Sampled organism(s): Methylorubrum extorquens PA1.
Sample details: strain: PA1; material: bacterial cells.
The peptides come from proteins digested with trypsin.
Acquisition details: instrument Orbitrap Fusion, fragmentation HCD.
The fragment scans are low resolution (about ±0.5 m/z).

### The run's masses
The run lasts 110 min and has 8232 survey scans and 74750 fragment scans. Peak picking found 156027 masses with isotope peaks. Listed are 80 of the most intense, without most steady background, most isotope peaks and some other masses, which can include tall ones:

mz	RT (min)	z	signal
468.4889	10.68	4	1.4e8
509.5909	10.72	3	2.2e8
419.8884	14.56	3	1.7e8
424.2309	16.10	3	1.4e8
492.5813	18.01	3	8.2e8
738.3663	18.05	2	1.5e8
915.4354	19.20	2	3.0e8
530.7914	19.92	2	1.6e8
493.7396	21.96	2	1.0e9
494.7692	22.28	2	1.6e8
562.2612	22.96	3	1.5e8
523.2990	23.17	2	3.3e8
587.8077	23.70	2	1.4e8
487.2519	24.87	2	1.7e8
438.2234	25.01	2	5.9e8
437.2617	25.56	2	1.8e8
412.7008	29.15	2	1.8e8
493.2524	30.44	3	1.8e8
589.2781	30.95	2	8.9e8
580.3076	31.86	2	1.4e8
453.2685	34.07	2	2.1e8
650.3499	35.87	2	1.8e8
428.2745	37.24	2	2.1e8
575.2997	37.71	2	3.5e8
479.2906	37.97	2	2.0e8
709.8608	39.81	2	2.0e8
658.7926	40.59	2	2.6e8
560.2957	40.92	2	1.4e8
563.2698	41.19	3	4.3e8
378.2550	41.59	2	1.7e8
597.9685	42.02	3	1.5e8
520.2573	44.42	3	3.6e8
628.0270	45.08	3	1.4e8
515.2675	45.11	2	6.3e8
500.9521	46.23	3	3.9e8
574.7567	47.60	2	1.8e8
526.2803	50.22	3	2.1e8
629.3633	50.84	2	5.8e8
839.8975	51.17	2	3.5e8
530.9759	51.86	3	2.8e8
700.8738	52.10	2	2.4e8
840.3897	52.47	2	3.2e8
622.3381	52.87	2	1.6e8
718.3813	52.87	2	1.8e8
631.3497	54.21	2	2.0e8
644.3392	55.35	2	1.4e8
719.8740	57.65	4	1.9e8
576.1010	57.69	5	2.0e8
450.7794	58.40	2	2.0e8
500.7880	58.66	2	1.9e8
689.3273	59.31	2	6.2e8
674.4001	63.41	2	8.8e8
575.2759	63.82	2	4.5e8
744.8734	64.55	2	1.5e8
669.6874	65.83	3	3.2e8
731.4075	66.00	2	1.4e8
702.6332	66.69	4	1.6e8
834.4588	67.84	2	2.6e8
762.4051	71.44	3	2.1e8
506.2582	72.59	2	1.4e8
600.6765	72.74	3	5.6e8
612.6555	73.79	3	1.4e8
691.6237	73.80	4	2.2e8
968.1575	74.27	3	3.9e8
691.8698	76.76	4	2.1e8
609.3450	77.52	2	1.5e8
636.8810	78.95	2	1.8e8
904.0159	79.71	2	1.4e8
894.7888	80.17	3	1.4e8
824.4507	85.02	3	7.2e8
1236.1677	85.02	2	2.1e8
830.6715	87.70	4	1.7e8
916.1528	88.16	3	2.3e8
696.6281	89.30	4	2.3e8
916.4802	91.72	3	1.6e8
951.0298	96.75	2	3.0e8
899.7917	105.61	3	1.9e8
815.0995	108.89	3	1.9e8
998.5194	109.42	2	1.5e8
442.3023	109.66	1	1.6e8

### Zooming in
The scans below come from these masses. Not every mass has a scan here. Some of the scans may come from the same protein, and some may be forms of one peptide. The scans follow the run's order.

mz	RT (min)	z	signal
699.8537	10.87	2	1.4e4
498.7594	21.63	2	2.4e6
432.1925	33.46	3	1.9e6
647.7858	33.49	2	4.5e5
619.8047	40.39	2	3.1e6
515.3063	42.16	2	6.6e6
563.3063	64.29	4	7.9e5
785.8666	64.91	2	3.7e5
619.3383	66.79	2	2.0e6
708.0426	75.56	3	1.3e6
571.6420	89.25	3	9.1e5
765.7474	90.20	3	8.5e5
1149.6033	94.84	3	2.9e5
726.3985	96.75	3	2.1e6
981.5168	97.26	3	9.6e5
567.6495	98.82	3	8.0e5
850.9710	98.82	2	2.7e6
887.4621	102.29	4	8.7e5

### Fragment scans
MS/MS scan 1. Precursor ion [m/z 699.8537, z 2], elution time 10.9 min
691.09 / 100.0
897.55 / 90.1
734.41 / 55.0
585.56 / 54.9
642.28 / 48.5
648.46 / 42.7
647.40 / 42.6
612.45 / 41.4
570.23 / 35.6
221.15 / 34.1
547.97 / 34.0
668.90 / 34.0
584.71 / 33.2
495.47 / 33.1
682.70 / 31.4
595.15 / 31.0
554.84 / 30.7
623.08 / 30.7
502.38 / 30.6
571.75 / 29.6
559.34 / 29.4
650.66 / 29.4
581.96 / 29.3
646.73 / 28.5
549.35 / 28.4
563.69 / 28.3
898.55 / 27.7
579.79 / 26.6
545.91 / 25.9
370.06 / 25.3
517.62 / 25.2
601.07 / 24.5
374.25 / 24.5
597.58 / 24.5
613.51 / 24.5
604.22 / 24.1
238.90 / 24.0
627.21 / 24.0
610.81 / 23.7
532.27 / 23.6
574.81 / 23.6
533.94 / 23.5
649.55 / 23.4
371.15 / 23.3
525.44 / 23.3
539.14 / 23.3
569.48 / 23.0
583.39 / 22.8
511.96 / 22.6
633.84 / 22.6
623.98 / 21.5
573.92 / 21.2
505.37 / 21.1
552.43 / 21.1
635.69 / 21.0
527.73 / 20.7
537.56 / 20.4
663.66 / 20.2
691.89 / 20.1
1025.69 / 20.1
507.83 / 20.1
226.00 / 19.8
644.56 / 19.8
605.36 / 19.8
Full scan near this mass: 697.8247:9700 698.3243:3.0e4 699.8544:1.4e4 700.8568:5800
Peaks accounted for:
y6: 647.40
y7: 734.41
y8: 897.55
y9: 1025.69
b4: 374.25
b5: 502.38
prec-H2O 2+: 691.09
y8 iso1: 898.55
Call: TGNTKYSSGTNLR, 99%
Protein: Porin (KEC54_17605, A0A1P8QSD2, Methylorubrum extorquens)

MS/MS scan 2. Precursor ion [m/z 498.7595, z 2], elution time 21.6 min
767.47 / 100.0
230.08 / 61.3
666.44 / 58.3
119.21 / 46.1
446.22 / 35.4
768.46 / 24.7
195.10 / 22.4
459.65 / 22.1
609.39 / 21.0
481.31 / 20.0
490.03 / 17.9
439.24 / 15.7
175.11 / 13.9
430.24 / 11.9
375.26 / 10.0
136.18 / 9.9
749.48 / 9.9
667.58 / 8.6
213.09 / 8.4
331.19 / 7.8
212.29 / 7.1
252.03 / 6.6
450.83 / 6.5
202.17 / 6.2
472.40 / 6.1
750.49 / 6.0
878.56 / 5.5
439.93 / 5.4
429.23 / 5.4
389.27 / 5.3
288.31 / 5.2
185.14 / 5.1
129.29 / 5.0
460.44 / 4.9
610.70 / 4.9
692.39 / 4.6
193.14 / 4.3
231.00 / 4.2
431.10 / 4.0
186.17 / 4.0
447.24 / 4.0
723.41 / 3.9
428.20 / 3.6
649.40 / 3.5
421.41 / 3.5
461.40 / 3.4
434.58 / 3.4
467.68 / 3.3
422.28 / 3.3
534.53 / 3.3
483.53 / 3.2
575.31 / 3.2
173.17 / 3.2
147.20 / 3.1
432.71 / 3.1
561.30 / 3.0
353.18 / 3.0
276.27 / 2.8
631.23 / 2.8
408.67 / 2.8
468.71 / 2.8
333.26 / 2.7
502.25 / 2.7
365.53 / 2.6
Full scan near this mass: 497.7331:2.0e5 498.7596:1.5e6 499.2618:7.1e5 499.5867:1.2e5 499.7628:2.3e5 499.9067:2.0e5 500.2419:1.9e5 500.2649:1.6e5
Peaks accounted for:
y1: 175.11
y2: 288.31
y3: 389.27
y4: 446.22
y5: 609.39
y6: 666.44
y7: 767.47
b2: 230.08
b3: 331.19
y4-H2O: 428.20
y4-NH3: 429.23
y6-NH3: 649.40
y7-H2O: 749.48
y7-H2O 2+: 375.26
y8-NH3: 878.56
y8-H2O 2+: 439.24
b2-NH3: 213.09
b7-NH3: 692.39
a2: 202.17
prec-H2O 2+: 490.03
immonium Y: 136.18
y4 iso1: 447.24
y6 iso1: 667.58
y7 iso1: 768.46
Call: TQTGYGTLR, 99%
Protein: Porin (KEC54_17605, A0A1P8QSD2, Methylorubrum extorquens)

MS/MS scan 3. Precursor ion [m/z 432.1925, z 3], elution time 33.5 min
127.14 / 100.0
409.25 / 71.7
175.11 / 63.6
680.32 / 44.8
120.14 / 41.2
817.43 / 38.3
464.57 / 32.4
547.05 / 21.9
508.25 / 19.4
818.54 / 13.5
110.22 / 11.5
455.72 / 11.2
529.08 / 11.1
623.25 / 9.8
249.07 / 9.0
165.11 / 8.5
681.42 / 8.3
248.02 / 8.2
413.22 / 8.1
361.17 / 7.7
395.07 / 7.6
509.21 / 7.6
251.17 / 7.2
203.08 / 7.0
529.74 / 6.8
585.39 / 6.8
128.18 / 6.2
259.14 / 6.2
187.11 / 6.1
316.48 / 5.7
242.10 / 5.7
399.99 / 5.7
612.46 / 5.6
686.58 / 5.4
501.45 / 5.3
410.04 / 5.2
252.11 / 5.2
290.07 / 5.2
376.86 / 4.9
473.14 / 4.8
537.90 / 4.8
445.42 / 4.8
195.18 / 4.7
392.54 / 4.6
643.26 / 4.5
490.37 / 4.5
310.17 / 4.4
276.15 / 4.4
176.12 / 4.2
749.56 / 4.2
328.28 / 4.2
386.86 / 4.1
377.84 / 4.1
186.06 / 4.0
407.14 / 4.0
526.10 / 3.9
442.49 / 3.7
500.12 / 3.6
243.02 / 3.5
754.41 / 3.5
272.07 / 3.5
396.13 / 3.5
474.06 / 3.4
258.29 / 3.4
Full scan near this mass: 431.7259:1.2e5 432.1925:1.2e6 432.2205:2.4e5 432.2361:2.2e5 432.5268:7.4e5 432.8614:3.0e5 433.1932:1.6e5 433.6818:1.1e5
Peaks accounted for:
y1: 175.11
y2: 290.07
y3: 361.17
y4: 508.25
y5: 623.25
y6: 680.32
y7: 817.43
y7 2+: 409.25
y9 2+: 547.05
y10 2+: 612.46
b2: 203.08
immonium H: 110.22
immonium F: 120.14
y4 iso1: 509.21
y6 iso1: 681.42
y7 iso1: 818.54
Call: AMFQHGDFADR, 99%
Protein: Threonine synthase (BK022_13840, A0A1S1P8E9, Methylorubrum extorquens)

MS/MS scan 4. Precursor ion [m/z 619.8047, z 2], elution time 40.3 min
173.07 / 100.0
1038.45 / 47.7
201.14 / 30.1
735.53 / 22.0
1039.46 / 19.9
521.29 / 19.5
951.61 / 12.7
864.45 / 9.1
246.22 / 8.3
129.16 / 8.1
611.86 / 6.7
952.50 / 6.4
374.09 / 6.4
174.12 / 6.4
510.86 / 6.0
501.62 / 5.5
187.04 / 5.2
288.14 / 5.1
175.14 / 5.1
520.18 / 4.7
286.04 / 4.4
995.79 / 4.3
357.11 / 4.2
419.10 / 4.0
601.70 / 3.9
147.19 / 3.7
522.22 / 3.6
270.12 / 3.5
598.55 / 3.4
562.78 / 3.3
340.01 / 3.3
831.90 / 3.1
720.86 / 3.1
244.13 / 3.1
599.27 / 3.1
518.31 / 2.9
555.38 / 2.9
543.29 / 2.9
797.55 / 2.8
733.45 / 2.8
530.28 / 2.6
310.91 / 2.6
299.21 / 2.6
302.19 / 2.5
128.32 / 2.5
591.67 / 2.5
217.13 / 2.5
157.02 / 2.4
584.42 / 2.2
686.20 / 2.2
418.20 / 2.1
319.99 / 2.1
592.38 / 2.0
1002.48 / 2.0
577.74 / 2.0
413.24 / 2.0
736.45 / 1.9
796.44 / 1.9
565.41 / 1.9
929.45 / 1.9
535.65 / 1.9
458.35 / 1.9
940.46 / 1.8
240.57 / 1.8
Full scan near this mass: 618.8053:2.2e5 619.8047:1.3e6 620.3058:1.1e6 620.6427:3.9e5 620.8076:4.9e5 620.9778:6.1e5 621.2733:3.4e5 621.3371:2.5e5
Peaks accounted for:
y1: 175.14
y2: 246.22
y3: 374.09
y4: 521.29
y6: 735.53
y7: 864.45
y8: 951.61
y9: 1038.45
b2: 201.14
b3: 288.14
b3-H2O: 270.12
a2: 173.07
y4 iso1: 522.22
y6 iso1: 736.45
y8 iso1: 952.50
y9 iso1: 1039.46
Call: TVSSEDVFQAR, 99%
Protein: Porin (KEC54_17605, A0A1P8QSD2, Methylorubrum extorquens)

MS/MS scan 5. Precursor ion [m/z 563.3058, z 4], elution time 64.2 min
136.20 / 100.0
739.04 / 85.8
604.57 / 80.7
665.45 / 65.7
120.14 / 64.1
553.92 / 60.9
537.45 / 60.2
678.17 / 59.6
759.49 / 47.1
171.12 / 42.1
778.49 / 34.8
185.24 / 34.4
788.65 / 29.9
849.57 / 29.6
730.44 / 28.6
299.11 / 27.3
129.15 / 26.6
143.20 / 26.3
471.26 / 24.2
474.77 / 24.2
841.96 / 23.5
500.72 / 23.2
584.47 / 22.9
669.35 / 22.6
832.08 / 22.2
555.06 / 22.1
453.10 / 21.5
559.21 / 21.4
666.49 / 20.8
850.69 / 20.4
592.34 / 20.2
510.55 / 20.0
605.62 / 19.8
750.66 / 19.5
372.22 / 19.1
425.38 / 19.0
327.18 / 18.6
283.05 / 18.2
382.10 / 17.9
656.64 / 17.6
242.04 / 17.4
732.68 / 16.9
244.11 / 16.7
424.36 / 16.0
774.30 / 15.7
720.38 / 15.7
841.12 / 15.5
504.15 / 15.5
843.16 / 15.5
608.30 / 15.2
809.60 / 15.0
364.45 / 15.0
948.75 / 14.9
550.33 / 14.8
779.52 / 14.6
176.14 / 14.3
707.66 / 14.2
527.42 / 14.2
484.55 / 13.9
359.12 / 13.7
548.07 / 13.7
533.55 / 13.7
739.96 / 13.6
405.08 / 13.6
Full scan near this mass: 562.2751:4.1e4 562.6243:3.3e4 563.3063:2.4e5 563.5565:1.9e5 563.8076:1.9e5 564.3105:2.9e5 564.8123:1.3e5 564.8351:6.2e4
Peaks accounted for:
y4: 537.45
y6: 665.45
y7: 778.49
y8: 849.57
y8 2+: 425.38
y9: 948.75
y10 2+: 510.55
y11 2+: 553.92
y12 2+: 604.57
y13 2+: 678.17
y14 2+: 759.49
y15 2+: 841.12
b2: 171.12
b5: 471.26
y1-H2O: 129.15
a2: 143.20
immonium F: 120.14
immonium Y: 136.20
y6 iso1: 666.49
y7 iso1: 779.52
y8 iso1: 850.69
Call: VAAQTVYYFTSAVALGAPHRK, 99%
Protein: Threonine synthase (BK022_13840, A0A1S1P8E9, Methylorubrum extorquens)

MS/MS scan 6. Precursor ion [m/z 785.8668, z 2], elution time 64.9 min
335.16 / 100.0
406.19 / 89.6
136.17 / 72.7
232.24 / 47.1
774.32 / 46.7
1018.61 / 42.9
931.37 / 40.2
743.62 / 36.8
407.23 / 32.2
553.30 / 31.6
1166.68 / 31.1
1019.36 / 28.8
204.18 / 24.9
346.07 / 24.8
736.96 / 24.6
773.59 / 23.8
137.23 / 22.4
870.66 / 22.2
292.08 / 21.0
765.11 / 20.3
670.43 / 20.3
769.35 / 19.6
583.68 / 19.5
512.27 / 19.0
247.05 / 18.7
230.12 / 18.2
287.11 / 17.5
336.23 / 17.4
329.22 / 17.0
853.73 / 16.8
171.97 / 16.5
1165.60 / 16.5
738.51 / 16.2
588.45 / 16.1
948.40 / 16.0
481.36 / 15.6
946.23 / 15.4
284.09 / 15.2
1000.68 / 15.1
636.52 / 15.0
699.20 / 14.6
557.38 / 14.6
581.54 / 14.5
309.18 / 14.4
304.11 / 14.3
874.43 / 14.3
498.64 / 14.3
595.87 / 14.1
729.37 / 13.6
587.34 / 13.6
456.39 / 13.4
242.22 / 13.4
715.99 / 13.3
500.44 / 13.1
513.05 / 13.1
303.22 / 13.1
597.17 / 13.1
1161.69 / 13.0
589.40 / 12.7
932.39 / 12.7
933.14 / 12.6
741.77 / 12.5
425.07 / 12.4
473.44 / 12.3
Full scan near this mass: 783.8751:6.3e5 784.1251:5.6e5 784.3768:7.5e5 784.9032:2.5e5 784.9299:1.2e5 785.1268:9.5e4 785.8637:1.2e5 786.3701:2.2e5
Peaks accounted for:
y2: 232.24
y4: 473.44
y5: 588.45
y7: 773.59
y8: 874.43
y9: 931.37
y10: 1018.61
y11: 1165.60
b2: 171.97
b3: 335.16
b4: 406.19
b5: 553.30
y4-NH3: 456.39
immonium Y: 136.17
b4 iso1: 407.23
y9 iso1: 932.39
Call: [Carbamyl]-GAYAFSGTGQDQLGR, 90%
Protein: Porin (KEC54_17605, A0A1P8QSD2, Methylorubrum extorquens)

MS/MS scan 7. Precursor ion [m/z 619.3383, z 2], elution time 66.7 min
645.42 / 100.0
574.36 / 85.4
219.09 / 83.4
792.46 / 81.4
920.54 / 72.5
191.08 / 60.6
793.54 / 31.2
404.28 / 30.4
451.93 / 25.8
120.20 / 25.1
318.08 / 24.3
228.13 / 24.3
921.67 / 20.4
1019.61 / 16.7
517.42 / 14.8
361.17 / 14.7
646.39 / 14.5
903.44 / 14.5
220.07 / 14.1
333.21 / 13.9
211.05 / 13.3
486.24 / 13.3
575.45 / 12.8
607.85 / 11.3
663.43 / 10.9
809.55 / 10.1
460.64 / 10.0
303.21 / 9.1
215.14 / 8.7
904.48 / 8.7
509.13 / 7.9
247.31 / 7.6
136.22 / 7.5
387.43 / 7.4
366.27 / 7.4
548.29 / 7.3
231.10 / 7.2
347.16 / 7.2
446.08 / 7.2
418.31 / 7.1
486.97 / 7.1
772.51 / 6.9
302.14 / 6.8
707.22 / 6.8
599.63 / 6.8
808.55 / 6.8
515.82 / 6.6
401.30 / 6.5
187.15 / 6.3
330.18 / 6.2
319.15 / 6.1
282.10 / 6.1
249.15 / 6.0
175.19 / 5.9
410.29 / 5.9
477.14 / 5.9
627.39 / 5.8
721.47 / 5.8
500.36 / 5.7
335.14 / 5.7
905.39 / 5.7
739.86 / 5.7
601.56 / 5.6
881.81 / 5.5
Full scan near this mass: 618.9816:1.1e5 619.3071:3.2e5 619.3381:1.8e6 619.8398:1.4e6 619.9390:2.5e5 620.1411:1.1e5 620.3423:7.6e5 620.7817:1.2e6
Peaks accounted for:
y1: 175.19
y3: 303.21
y4: 404.28
y5: 517.42
y6: 574.36
y7: 645.42
y8: 792.46
y9: 920.54
y9 2+: 460.64
y10: 1019.61
b2: 219.09
b3: 318.08
b7: 721.47
y2-NH3: 215.14
y5-NH3: 500.36
y7-H2O: 627.39
y9-NH3: 903.44
y9-H2O 2+: 451.93
a2: 191.08
a4: 418.31
immonium F: 120.20
y6 iso1: 575.45
y8 iso1: 793.54
y9-NH3 iso1: 904.48
y9 iso1: 921.67
Call: AFVQFAGLTAGR, 98%
Protein: Porin (KEC54_17605, A0A1P8QSD2, Methylorubrum extorquens)

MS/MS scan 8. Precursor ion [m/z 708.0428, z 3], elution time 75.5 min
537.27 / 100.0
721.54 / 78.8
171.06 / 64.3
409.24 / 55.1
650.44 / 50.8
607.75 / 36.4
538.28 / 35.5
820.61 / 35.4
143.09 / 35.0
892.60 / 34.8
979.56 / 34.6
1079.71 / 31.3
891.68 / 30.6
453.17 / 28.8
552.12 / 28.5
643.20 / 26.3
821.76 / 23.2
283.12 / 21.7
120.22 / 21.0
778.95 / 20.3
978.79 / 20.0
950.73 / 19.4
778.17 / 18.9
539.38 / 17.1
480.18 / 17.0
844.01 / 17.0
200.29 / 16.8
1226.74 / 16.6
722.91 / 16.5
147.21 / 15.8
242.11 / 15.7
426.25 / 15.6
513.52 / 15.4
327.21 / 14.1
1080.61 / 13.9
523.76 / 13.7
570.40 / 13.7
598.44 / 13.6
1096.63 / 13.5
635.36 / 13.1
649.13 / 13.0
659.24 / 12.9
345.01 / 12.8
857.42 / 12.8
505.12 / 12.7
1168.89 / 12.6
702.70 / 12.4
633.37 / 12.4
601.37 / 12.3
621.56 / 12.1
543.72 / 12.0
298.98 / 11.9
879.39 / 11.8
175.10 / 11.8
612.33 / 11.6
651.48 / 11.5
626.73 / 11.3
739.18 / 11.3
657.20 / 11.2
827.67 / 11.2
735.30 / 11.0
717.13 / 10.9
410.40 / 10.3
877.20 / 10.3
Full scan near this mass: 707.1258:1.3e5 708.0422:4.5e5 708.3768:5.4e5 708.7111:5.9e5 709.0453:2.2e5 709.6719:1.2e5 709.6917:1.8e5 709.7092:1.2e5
Against scan 5, the neutral mass is about 128.09 Da lighter. The peaks in common include scan 5's b2. Moved by the same mass: scan 5's y4 to 409.24 (y3 here), y6 to 537.27 (y5 here), y7 to 650.44 (y6 here), y8 to 721.54 (y7 here), y9 to 820.61 (y8 here).
Peaks accounted for:
y1: 175.10
y3: 409.24
y4: 480.18
y5: 537.27
y6: 650.44
y7: 721.54
y8: 820.61
y9: 891.68
y10: 978.79
y10 3+: 327.21
y11: 1079.71
y12: 1226.74
y16 2+: 877.20
b2: 171.06
b3: 242.11
b6: 570.40
b17 2+: 857.42
y6-NH3: 633.37
b11-H2O 2+: 607.75
a2: 143.09
immonium F: 120.22
y3 iso1: 410.40
y5 iso1: 538.28
y6 iso1: 651.48
y8 iso1: 821.76
y11 iso1: 1080.61
Call: VAAQTVYYFTSAVALGAPHR, 99%
Protein: Threonine synthase (BK022_13840, A0A1S1P8E9, Methylorubrum extorquens)

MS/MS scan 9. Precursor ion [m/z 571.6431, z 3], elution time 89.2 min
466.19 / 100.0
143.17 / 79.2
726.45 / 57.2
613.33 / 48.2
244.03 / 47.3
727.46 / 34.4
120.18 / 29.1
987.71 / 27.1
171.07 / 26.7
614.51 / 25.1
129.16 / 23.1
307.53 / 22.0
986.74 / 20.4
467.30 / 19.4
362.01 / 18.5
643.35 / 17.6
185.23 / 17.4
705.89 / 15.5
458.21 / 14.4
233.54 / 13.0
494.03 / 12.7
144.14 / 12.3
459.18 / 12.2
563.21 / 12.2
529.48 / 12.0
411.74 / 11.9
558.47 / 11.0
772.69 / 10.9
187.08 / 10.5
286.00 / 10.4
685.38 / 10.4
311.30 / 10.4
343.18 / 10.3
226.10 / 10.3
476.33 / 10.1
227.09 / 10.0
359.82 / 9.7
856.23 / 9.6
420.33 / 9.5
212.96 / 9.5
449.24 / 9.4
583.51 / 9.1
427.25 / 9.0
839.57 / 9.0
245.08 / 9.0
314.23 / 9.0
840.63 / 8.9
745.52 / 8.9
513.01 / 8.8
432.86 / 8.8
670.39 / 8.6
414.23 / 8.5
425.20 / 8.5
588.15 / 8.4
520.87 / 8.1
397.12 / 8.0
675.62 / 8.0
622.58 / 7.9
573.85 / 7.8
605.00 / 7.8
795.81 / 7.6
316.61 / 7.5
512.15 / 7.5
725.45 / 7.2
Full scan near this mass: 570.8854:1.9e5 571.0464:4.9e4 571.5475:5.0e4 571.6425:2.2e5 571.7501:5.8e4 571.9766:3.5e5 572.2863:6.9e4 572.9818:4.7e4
Peaks accounted for:
y3 2+: 185.23
y4: 466.19
y5: 613.33
y6: 726.45
y7: 839.57
y7 2+: 420.33
y8: 986.74
y8 2+: 494.03
b2: 171.07
b3: 286.00
b4: 414.23
b9: 987.71
y4-NH3: 449.24
b4-NH3: 397.12
a2: 143.17
immonium F: 120.18
y4 iso1: 467.30
y5 iso1: 614.51
Call: GLDQVDVFILFPHGR, 99%
Protein: Threonine synthase (BK022_13840, A0A1S1P8E9, Methylorubrum extorquens)

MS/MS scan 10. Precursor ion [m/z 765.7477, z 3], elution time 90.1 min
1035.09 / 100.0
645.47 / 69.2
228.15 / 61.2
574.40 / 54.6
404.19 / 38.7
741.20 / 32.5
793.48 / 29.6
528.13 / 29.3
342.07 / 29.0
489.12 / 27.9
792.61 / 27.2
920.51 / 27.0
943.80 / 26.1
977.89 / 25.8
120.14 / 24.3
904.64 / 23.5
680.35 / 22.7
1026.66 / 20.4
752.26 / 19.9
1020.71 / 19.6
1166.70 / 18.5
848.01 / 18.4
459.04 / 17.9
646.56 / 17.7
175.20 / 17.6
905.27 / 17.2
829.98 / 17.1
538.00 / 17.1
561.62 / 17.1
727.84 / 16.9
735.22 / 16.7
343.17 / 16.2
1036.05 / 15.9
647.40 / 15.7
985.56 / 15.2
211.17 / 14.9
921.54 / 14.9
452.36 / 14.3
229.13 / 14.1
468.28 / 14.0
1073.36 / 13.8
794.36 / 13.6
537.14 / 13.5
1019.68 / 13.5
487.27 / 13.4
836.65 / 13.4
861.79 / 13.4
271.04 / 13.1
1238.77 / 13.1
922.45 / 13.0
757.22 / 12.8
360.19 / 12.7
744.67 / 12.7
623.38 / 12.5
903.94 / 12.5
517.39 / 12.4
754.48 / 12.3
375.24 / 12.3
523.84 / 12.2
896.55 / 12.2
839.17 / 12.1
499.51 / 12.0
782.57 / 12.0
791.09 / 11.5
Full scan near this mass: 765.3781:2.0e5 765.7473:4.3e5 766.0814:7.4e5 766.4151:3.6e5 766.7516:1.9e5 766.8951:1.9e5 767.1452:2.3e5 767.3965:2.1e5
Against scan 7, this peptide measures about 1057.56 Da heavier. The peaks in common include that scan's y1, y4, y5, y6, y7, y8, y9 and y10.
Peaks accounted for:
y1: 175.20
y4: 404.19
y5: 517.39
y6: 574.40
y7: 645.47
y8: 792.61
y9: 920.51
y10: 1019.68
y11: 1166.70
y14 2+: 741.20
y17 2+: 903.94
y18 2+: 977.89
b2: 228.15
b3: 342.07
b4: 489.12
b15 2+: 861.79
b2-NH3: 211.17
immonium F: 120.14
y7 iso1: 646.56
y9 iso1: 921.54
Call: VQNFINVDKAFVQFAGLTAGR, 99%
Protein: Porin (KEC54_17605, A0A1P8QSD2, Methylorubrum extorquens)

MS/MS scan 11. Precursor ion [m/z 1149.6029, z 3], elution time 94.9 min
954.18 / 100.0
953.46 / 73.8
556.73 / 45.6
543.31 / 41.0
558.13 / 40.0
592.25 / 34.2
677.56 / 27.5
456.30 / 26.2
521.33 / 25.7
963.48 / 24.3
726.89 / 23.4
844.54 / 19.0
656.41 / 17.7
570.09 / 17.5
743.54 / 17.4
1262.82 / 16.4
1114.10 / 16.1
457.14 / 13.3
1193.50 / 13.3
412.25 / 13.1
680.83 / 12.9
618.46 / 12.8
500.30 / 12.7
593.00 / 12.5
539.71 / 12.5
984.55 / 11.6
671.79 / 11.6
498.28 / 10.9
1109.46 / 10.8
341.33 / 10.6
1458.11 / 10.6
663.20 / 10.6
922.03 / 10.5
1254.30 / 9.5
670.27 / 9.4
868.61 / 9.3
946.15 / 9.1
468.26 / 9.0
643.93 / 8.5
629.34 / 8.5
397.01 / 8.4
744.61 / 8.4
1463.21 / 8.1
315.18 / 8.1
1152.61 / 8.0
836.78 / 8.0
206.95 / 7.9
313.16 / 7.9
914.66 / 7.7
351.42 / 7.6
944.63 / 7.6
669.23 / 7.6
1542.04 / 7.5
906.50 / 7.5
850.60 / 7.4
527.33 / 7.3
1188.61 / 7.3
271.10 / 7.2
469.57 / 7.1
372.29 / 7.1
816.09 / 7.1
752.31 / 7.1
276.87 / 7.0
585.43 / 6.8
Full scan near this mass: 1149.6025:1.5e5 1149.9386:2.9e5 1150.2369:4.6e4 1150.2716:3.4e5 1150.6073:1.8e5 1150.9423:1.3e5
Peaks accounted for:
y4: 456.30
y5: 543.31
y6: 656.41
y7: 743.54
y7 2+: 372.29
y8: 906.50
y9: 963.48
y18 2+: 953.46
b6: 585.43
b10: 984.55
b11 2+: 521.33
b12 2+: 556.73
b13 2+: 592.25
b19 2+: 868.61
b25 2+: 1193.50
y18-H2O 2+: 944.63
y7 iso1: 744.61
Call: QAVSQANSVVGAASTVAPPSYLTNAVGYSLSPALR, 90%
Protein: Porin (KEC54_17605, A0A1P8QSD2, Methylorubrum extorquens)

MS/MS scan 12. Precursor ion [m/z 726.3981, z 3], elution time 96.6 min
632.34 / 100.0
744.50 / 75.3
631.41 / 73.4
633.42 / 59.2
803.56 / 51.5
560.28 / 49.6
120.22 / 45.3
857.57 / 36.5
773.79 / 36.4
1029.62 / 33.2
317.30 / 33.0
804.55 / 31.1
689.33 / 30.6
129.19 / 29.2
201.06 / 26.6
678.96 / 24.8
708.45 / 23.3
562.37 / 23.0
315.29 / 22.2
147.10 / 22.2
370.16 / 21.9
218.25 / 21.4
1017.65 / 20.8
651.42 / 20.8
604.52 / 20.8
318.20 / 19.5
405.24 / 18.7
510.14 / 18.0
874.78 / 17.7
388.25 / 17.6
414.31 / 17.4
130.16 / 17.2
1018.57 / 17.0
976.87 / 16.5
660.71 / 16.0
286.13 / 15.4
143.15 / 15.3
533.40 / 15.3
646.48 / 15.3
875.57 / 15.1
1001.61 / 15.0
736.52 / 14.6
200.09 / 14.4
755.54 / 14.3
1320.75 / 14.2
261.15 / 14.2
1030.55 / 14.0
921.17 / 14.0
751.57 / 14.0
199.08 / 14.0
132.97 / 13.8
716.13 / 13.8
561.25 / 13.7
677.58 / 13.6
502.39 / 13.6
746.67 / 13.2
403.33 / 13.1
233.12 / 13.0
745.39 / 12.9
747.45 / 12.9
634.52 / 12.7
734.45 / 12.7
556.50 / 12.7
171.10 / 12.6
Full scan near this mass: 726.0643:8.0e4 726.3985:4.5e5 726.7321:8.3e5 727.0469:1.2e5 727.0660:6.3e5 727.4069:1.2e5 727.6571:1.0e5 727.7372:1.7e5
Peaks accounted for:
y1: 147.10
y2: 218.25
y3: 317.30
y5: 560.28
y6: 631.41
y7: 744.50
y8: 857.57
y10: 1029.62
b3: 315.29
b5: 533.40
b6: 632.34
b10: 1001.61
b13: 1320.75
y1-H2O: 129.19
b14-H2O 2+: 708.45
y15 2+ or b15 2+: 773.79
immonium F: 120.22
y5 iso1: 561.25
y7 iso1: 745.39
y10 iso1: 1030.55
Call: KVSFAVPTGNFGDILAGWVAK, 99%
Protein: Threonine synthase (BK022_13840, A0A1S1P8E9, Methylorubrum extorquens)

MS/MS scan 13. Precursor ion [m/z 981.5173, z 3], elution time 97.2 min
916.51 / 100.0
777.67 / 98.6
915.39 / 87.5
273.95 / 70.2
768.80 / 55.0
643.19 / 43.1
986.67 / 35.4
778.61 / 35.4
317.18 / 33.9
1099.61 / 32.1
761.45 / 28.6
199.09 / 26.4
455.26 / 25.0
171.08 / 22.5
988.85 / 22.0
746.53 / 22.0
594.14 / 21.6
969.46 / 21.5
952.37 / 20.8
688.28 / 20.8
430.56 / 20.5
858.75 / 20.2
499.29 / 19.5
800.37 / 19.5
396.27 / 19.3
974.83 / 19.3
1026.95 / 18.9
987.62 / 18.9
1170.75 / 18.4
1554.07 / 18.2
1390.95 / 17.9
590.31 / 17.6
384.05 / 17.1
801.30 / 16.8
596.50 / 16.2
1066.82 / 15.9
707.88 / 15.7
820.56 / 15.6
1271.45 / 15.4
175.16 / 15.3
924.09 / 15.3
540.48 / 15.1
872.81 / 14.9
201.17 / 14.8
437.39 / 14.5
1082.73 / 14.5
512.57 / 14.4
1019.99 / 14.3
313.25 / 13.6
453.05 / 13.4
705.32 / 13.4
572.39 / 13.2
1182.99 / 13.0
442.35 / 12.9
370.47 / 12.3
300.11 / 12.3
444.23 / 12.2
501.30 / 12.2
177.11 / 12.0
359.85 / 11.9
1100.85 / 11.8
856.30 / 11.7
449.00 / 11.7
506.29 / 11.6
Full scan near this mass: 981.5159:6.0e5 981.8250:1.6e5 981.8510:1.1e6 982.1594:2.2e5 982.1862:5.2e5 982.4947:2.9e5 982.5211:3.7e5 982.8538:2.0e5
Peaks accounted for:
y1: 175.16
y3: 317.18
y6: 572.39
y7: 643.19
y10: 915.39
y11: 986.67
y12: 1099.61
y13: 1170.75
y18 2+: 777.67
b4: 444.23
b7: 705.32
y3-NH3: 300.11
y11-NH3: 969.46
b7-NH3: 688.28
b8-H2O: 800.37
a2: 201.17
y5 or b5: 501.30
y11 iso1: 987.62
Call: DINTGGFIAGSSIGVPGTGAALAGNTAAALAAR, 90%
Protein: Porin (KEC54_17605, A0A1P8QSD2, Methylorubrum extorquens)

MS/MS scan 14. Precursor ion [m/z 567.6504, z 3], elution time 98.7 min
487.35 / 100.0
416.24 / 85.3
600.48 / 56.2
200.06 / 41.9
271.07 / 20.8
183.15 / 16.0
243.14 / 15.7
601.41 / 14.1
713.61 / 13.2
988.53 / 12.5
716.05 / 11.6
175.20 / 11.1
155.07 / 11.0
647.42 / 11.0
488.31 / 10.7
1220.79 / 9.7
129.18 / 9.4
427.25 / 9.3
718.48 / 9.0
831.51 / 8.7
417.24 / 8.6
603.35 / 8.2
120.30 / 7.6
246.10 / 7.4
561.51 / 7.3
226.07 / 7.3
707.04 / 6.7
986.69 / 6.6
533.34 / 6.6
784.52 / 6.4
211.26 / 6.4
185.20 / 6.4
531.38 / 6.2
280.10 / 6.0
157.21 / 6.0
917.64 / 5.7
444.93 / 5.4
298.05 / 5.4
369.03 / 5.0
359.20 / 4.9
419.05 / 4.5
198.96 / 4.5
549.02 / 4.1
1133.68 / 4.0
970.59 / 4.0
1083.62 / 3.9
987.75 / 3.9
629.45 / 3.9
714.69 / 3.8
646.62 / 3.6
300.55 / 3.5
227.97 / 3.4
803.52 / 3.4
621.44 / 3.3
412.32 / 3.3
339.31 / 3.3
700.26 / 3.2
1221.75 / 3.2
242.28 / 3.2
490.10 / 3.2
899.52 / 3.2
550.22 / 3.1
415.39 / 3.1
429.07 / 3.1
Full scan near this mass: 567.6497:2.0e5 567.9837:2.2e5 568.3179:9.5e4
Peaks accounted for:
y1: 175.20
y2: 246.10
y3: 359.20
y4: 416.24
y5: 487.35
y6: 600.48
y7: 713.61
y10: 986.69
y11: 1133.68
y12: 1220.79
y14 2+: 716.05
b2: 129.18
b3: 200.06
b4: 271.07
b10: 917.64
b11: 988.53
y1-H2O: 157.21
b3-NH3: 183.15
b11-H2O: 970.59
b12-H2O: 1083.62
a4: 243.14
immonium F: 120.30
y4 iso1: 417.24
y5 iso1: 488.31
y6 iso1: 601.41
y7 iso1: 714.69
y10 iso1: 987.75
y12 iso1: 1221.75
Call: GAAAPLSFSDALLAGLAR, 99%
Protein: Threonine synthase (BK022_13840, A0A1S1P8E9, Methylorubrum extorquens)

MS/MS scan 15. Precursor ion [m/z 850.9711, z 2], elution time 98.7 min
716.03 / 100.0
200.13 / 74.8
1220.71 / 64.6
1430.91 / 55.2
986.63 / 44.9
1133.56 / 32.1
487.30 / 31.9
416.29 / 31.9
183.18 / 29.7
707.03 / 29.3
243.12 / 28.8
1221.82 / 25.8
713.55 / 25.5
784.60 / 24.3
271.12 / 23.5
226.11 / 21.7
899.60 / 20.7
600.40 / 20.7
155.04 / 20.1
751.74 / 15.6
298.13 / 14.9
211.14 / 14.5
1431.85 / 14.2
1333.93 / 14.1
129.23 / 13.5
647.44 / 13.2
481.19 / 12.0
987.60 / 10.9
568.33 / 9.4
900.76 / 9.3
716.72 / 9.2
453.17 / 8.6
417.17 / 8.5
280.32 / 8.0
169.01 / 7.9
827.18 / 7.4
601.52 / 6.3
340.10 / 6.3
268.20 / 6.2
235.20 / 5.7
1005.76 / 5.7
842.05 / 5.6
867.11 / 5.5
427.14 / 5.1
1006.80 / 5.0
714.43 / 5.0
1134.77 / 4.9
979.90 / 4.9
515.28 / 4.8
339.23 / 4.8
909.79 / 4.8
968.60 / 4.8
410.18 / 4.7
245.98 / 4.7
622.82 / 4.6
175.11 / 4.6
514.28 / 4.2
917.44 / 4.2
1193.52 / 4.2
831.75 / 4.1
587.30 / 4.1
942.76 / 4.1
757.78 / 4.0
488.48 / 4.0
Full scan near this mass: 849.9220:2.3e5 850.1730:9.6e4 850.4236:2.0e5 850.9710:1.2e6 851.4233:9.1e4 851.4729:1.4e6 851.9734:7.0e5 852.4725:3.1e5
The same neutral mass as scan 14, at another charge and at about the same time. Recurring here: scan 14's y4, y5, y6, y7, y10, y11, y12 and y14 2+.
Peaks accounted for:
y1: 175.11
y4: 416.29
y5: 487.30
y6: 600.40
y7: 713.55
y8: 784.60
y9: 899.60
y10: 986.63
y11: 1133.56
y12: 1220.71
y13: 1333.93
y14: 1430.91
y14 2+: 716.03
y15 2+: 751.74
b2: 129.23
b3: 200.13
b4: 271.12
b6: 481.19
b7: 568.33
b10: 917.44
y10-H2O: 968.60
y14-H2O 2+: 707.03
b3-NH3: 183.18
a4: 243.12
prec-H2O 2+: 842.05
y4 iso1: 417.17
y5 iso1: 488.48
y6 iso1: 601.52
y7 iso1: 714.43
y9 iso1: 900.76
y10 iso1: 987.60
y12 iso1: 1221.82
y14 iso1: 1431.85
Call: GAAAPLSFSDALLAGLAR, 99%
Protein: Threonine synthase (BK022_13840, A0A1S1P8E9, Methylorubrum extorquens)

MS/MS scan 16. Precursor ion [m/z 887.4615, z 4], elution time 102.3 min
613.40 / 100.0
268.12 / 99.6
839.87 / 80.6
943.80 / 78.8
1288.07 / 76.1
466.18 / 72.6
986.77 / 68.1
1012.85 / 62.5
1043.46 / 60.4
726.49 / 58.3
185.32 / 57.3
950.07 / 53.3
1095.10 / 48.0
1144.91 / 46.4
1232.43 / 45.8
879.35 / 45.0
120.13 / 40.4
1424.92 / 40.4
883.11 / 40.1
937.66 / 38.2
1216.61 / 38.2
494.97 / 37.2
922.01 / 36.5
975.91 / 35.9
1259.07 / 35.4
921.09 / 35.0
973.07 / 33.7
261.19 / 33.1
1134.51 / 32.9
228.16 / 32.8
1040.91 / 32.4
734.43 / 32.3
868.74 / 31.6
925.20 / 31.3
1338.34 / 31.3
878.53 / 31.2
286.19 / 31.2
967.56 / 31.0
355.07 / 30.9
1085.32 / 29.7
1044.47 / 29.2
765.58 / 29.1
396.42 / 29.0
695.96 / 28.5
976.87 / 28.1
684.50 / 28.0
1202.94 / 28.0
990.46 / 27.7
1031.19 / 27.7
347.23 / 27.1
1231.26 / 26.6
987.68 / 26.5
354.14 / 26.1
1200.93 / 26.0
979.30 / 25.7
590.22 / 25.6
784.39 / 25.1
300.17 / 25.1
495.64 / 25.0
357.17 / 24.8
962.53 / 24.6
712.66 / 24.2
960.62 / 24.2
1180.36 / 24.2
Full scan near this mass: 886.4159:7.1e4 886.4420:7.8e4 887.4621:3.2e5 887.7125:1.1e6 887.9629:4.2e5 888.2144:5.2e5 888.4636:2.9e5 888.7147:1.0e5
Relative to scan 9, the neutral mass is about 1833.91 Da heavier. Shared peaks include scan 9's y3 2+, y4, y5, y6 and y8.
Peaks accounted for:
y3 2+: 185.32
y4: 466.18
y5: 613.40
y6: 726.49
y8: 986.77
y10: 1200.93
y16 2+: 921.09
y23 2+: 1259.07
b3: 286.19
y23 3+ or y7: 839.87
prec-H2O 4+: 883.11
immonium F: 120.13
y8 iso1: 987.68
Call: ATIVGATSGDTGSAAVEAFKGLDQVDVFILFPHGR, 90%
Protein: Threonine synthase (BK022_13840, A0A1S1P8E9, Methylorubrum extorquens)

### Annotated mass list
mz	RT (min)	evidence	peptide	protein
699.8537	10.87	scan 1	TGNTKYSSGTNLR	Porin (A0A1P8QSD2)
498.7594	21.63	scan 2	TQTGYGTLR	Porin (A0A1P8QSD2)
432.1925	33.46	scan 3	AMFQHGDFADR	Threonine synthase (A0A1S1P8E9)
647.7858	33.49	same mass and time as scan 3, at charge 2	AMFQHGDFADR	Threonine synthase (A0A1S1P8E9)
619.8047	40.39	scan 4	TVSSEDVFQAR	Porin (A0A1P8QSD2)
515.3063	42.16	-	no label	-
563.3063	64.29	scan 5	VAAQTVYYFTSAVALGAPHRK	Threonine synthase (A0A1S1P8E9)
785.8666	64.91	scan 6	[Carbamyl]-GAYAFSGTGQDQLGR	Porin (A0A1P8QSD2)
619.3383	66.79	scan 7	AFVQFAGLTAGR	Porin (A0A1P8QSD2)
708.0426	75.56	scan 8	VAAQTVYYFTSAVALGAPHR	Threonine synthase (A0A1S1P8E9)
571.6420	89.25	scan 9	GLDQVDVFILFPHGR	Threonine synthase (A0A1S1P8E9)
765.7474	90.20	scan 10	VQNFINVDKAFVQFAGLTAGR	Porin (A0A1P8QSD2)
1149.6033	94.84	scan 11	QAVSQANSVVGAASTVAPPSYLTNAVGYSLSPALR	Porin (A0A1P8QSD2)
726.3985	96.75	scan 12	KVSFAVPTGNFGDILAGWVAK	Threonine synthase (A0A1S1P8E9)
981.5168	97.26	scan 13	DINTGGFIAGSSIGVPGTGAALAGNTAAALAAR	Porin (A0A1P8QSD2)
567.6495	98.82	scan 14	GAAAPLSFSDALLAGLAR	Threonine synthase (A0A1S1P8E9)
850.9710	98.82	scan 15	GAAAPLSFSDALLAGLAR	Threonine synthase (A0A1S1P8E9)
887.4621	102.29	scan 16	ATIVGATSGDTGSAAVEAFKGLDQVDVFILFPHGR	Threonine synthase (A0A1S1P8E9)

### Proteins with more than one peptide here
- Scans 1, 2, 4, 6, 7, 10, 11 and 13: 8 peptides of Porin (KEC54_17605, A0A1P8QSD2, Methylorubrum extorquens). These scans cover residues 98-106, 117-165, 296-328, 449-483 and 536-546 of its 553 residues.
- Scans 3, 5, 8, 9, 12, 14, 15 and 16: 7 peptides of Threonine synthase (BK022_13840, A0A1S1P8E9, Methylorubrum extorquens). These scans cover residues 8-25, 134-168, 203-213 and 227-267 of its 470 residues.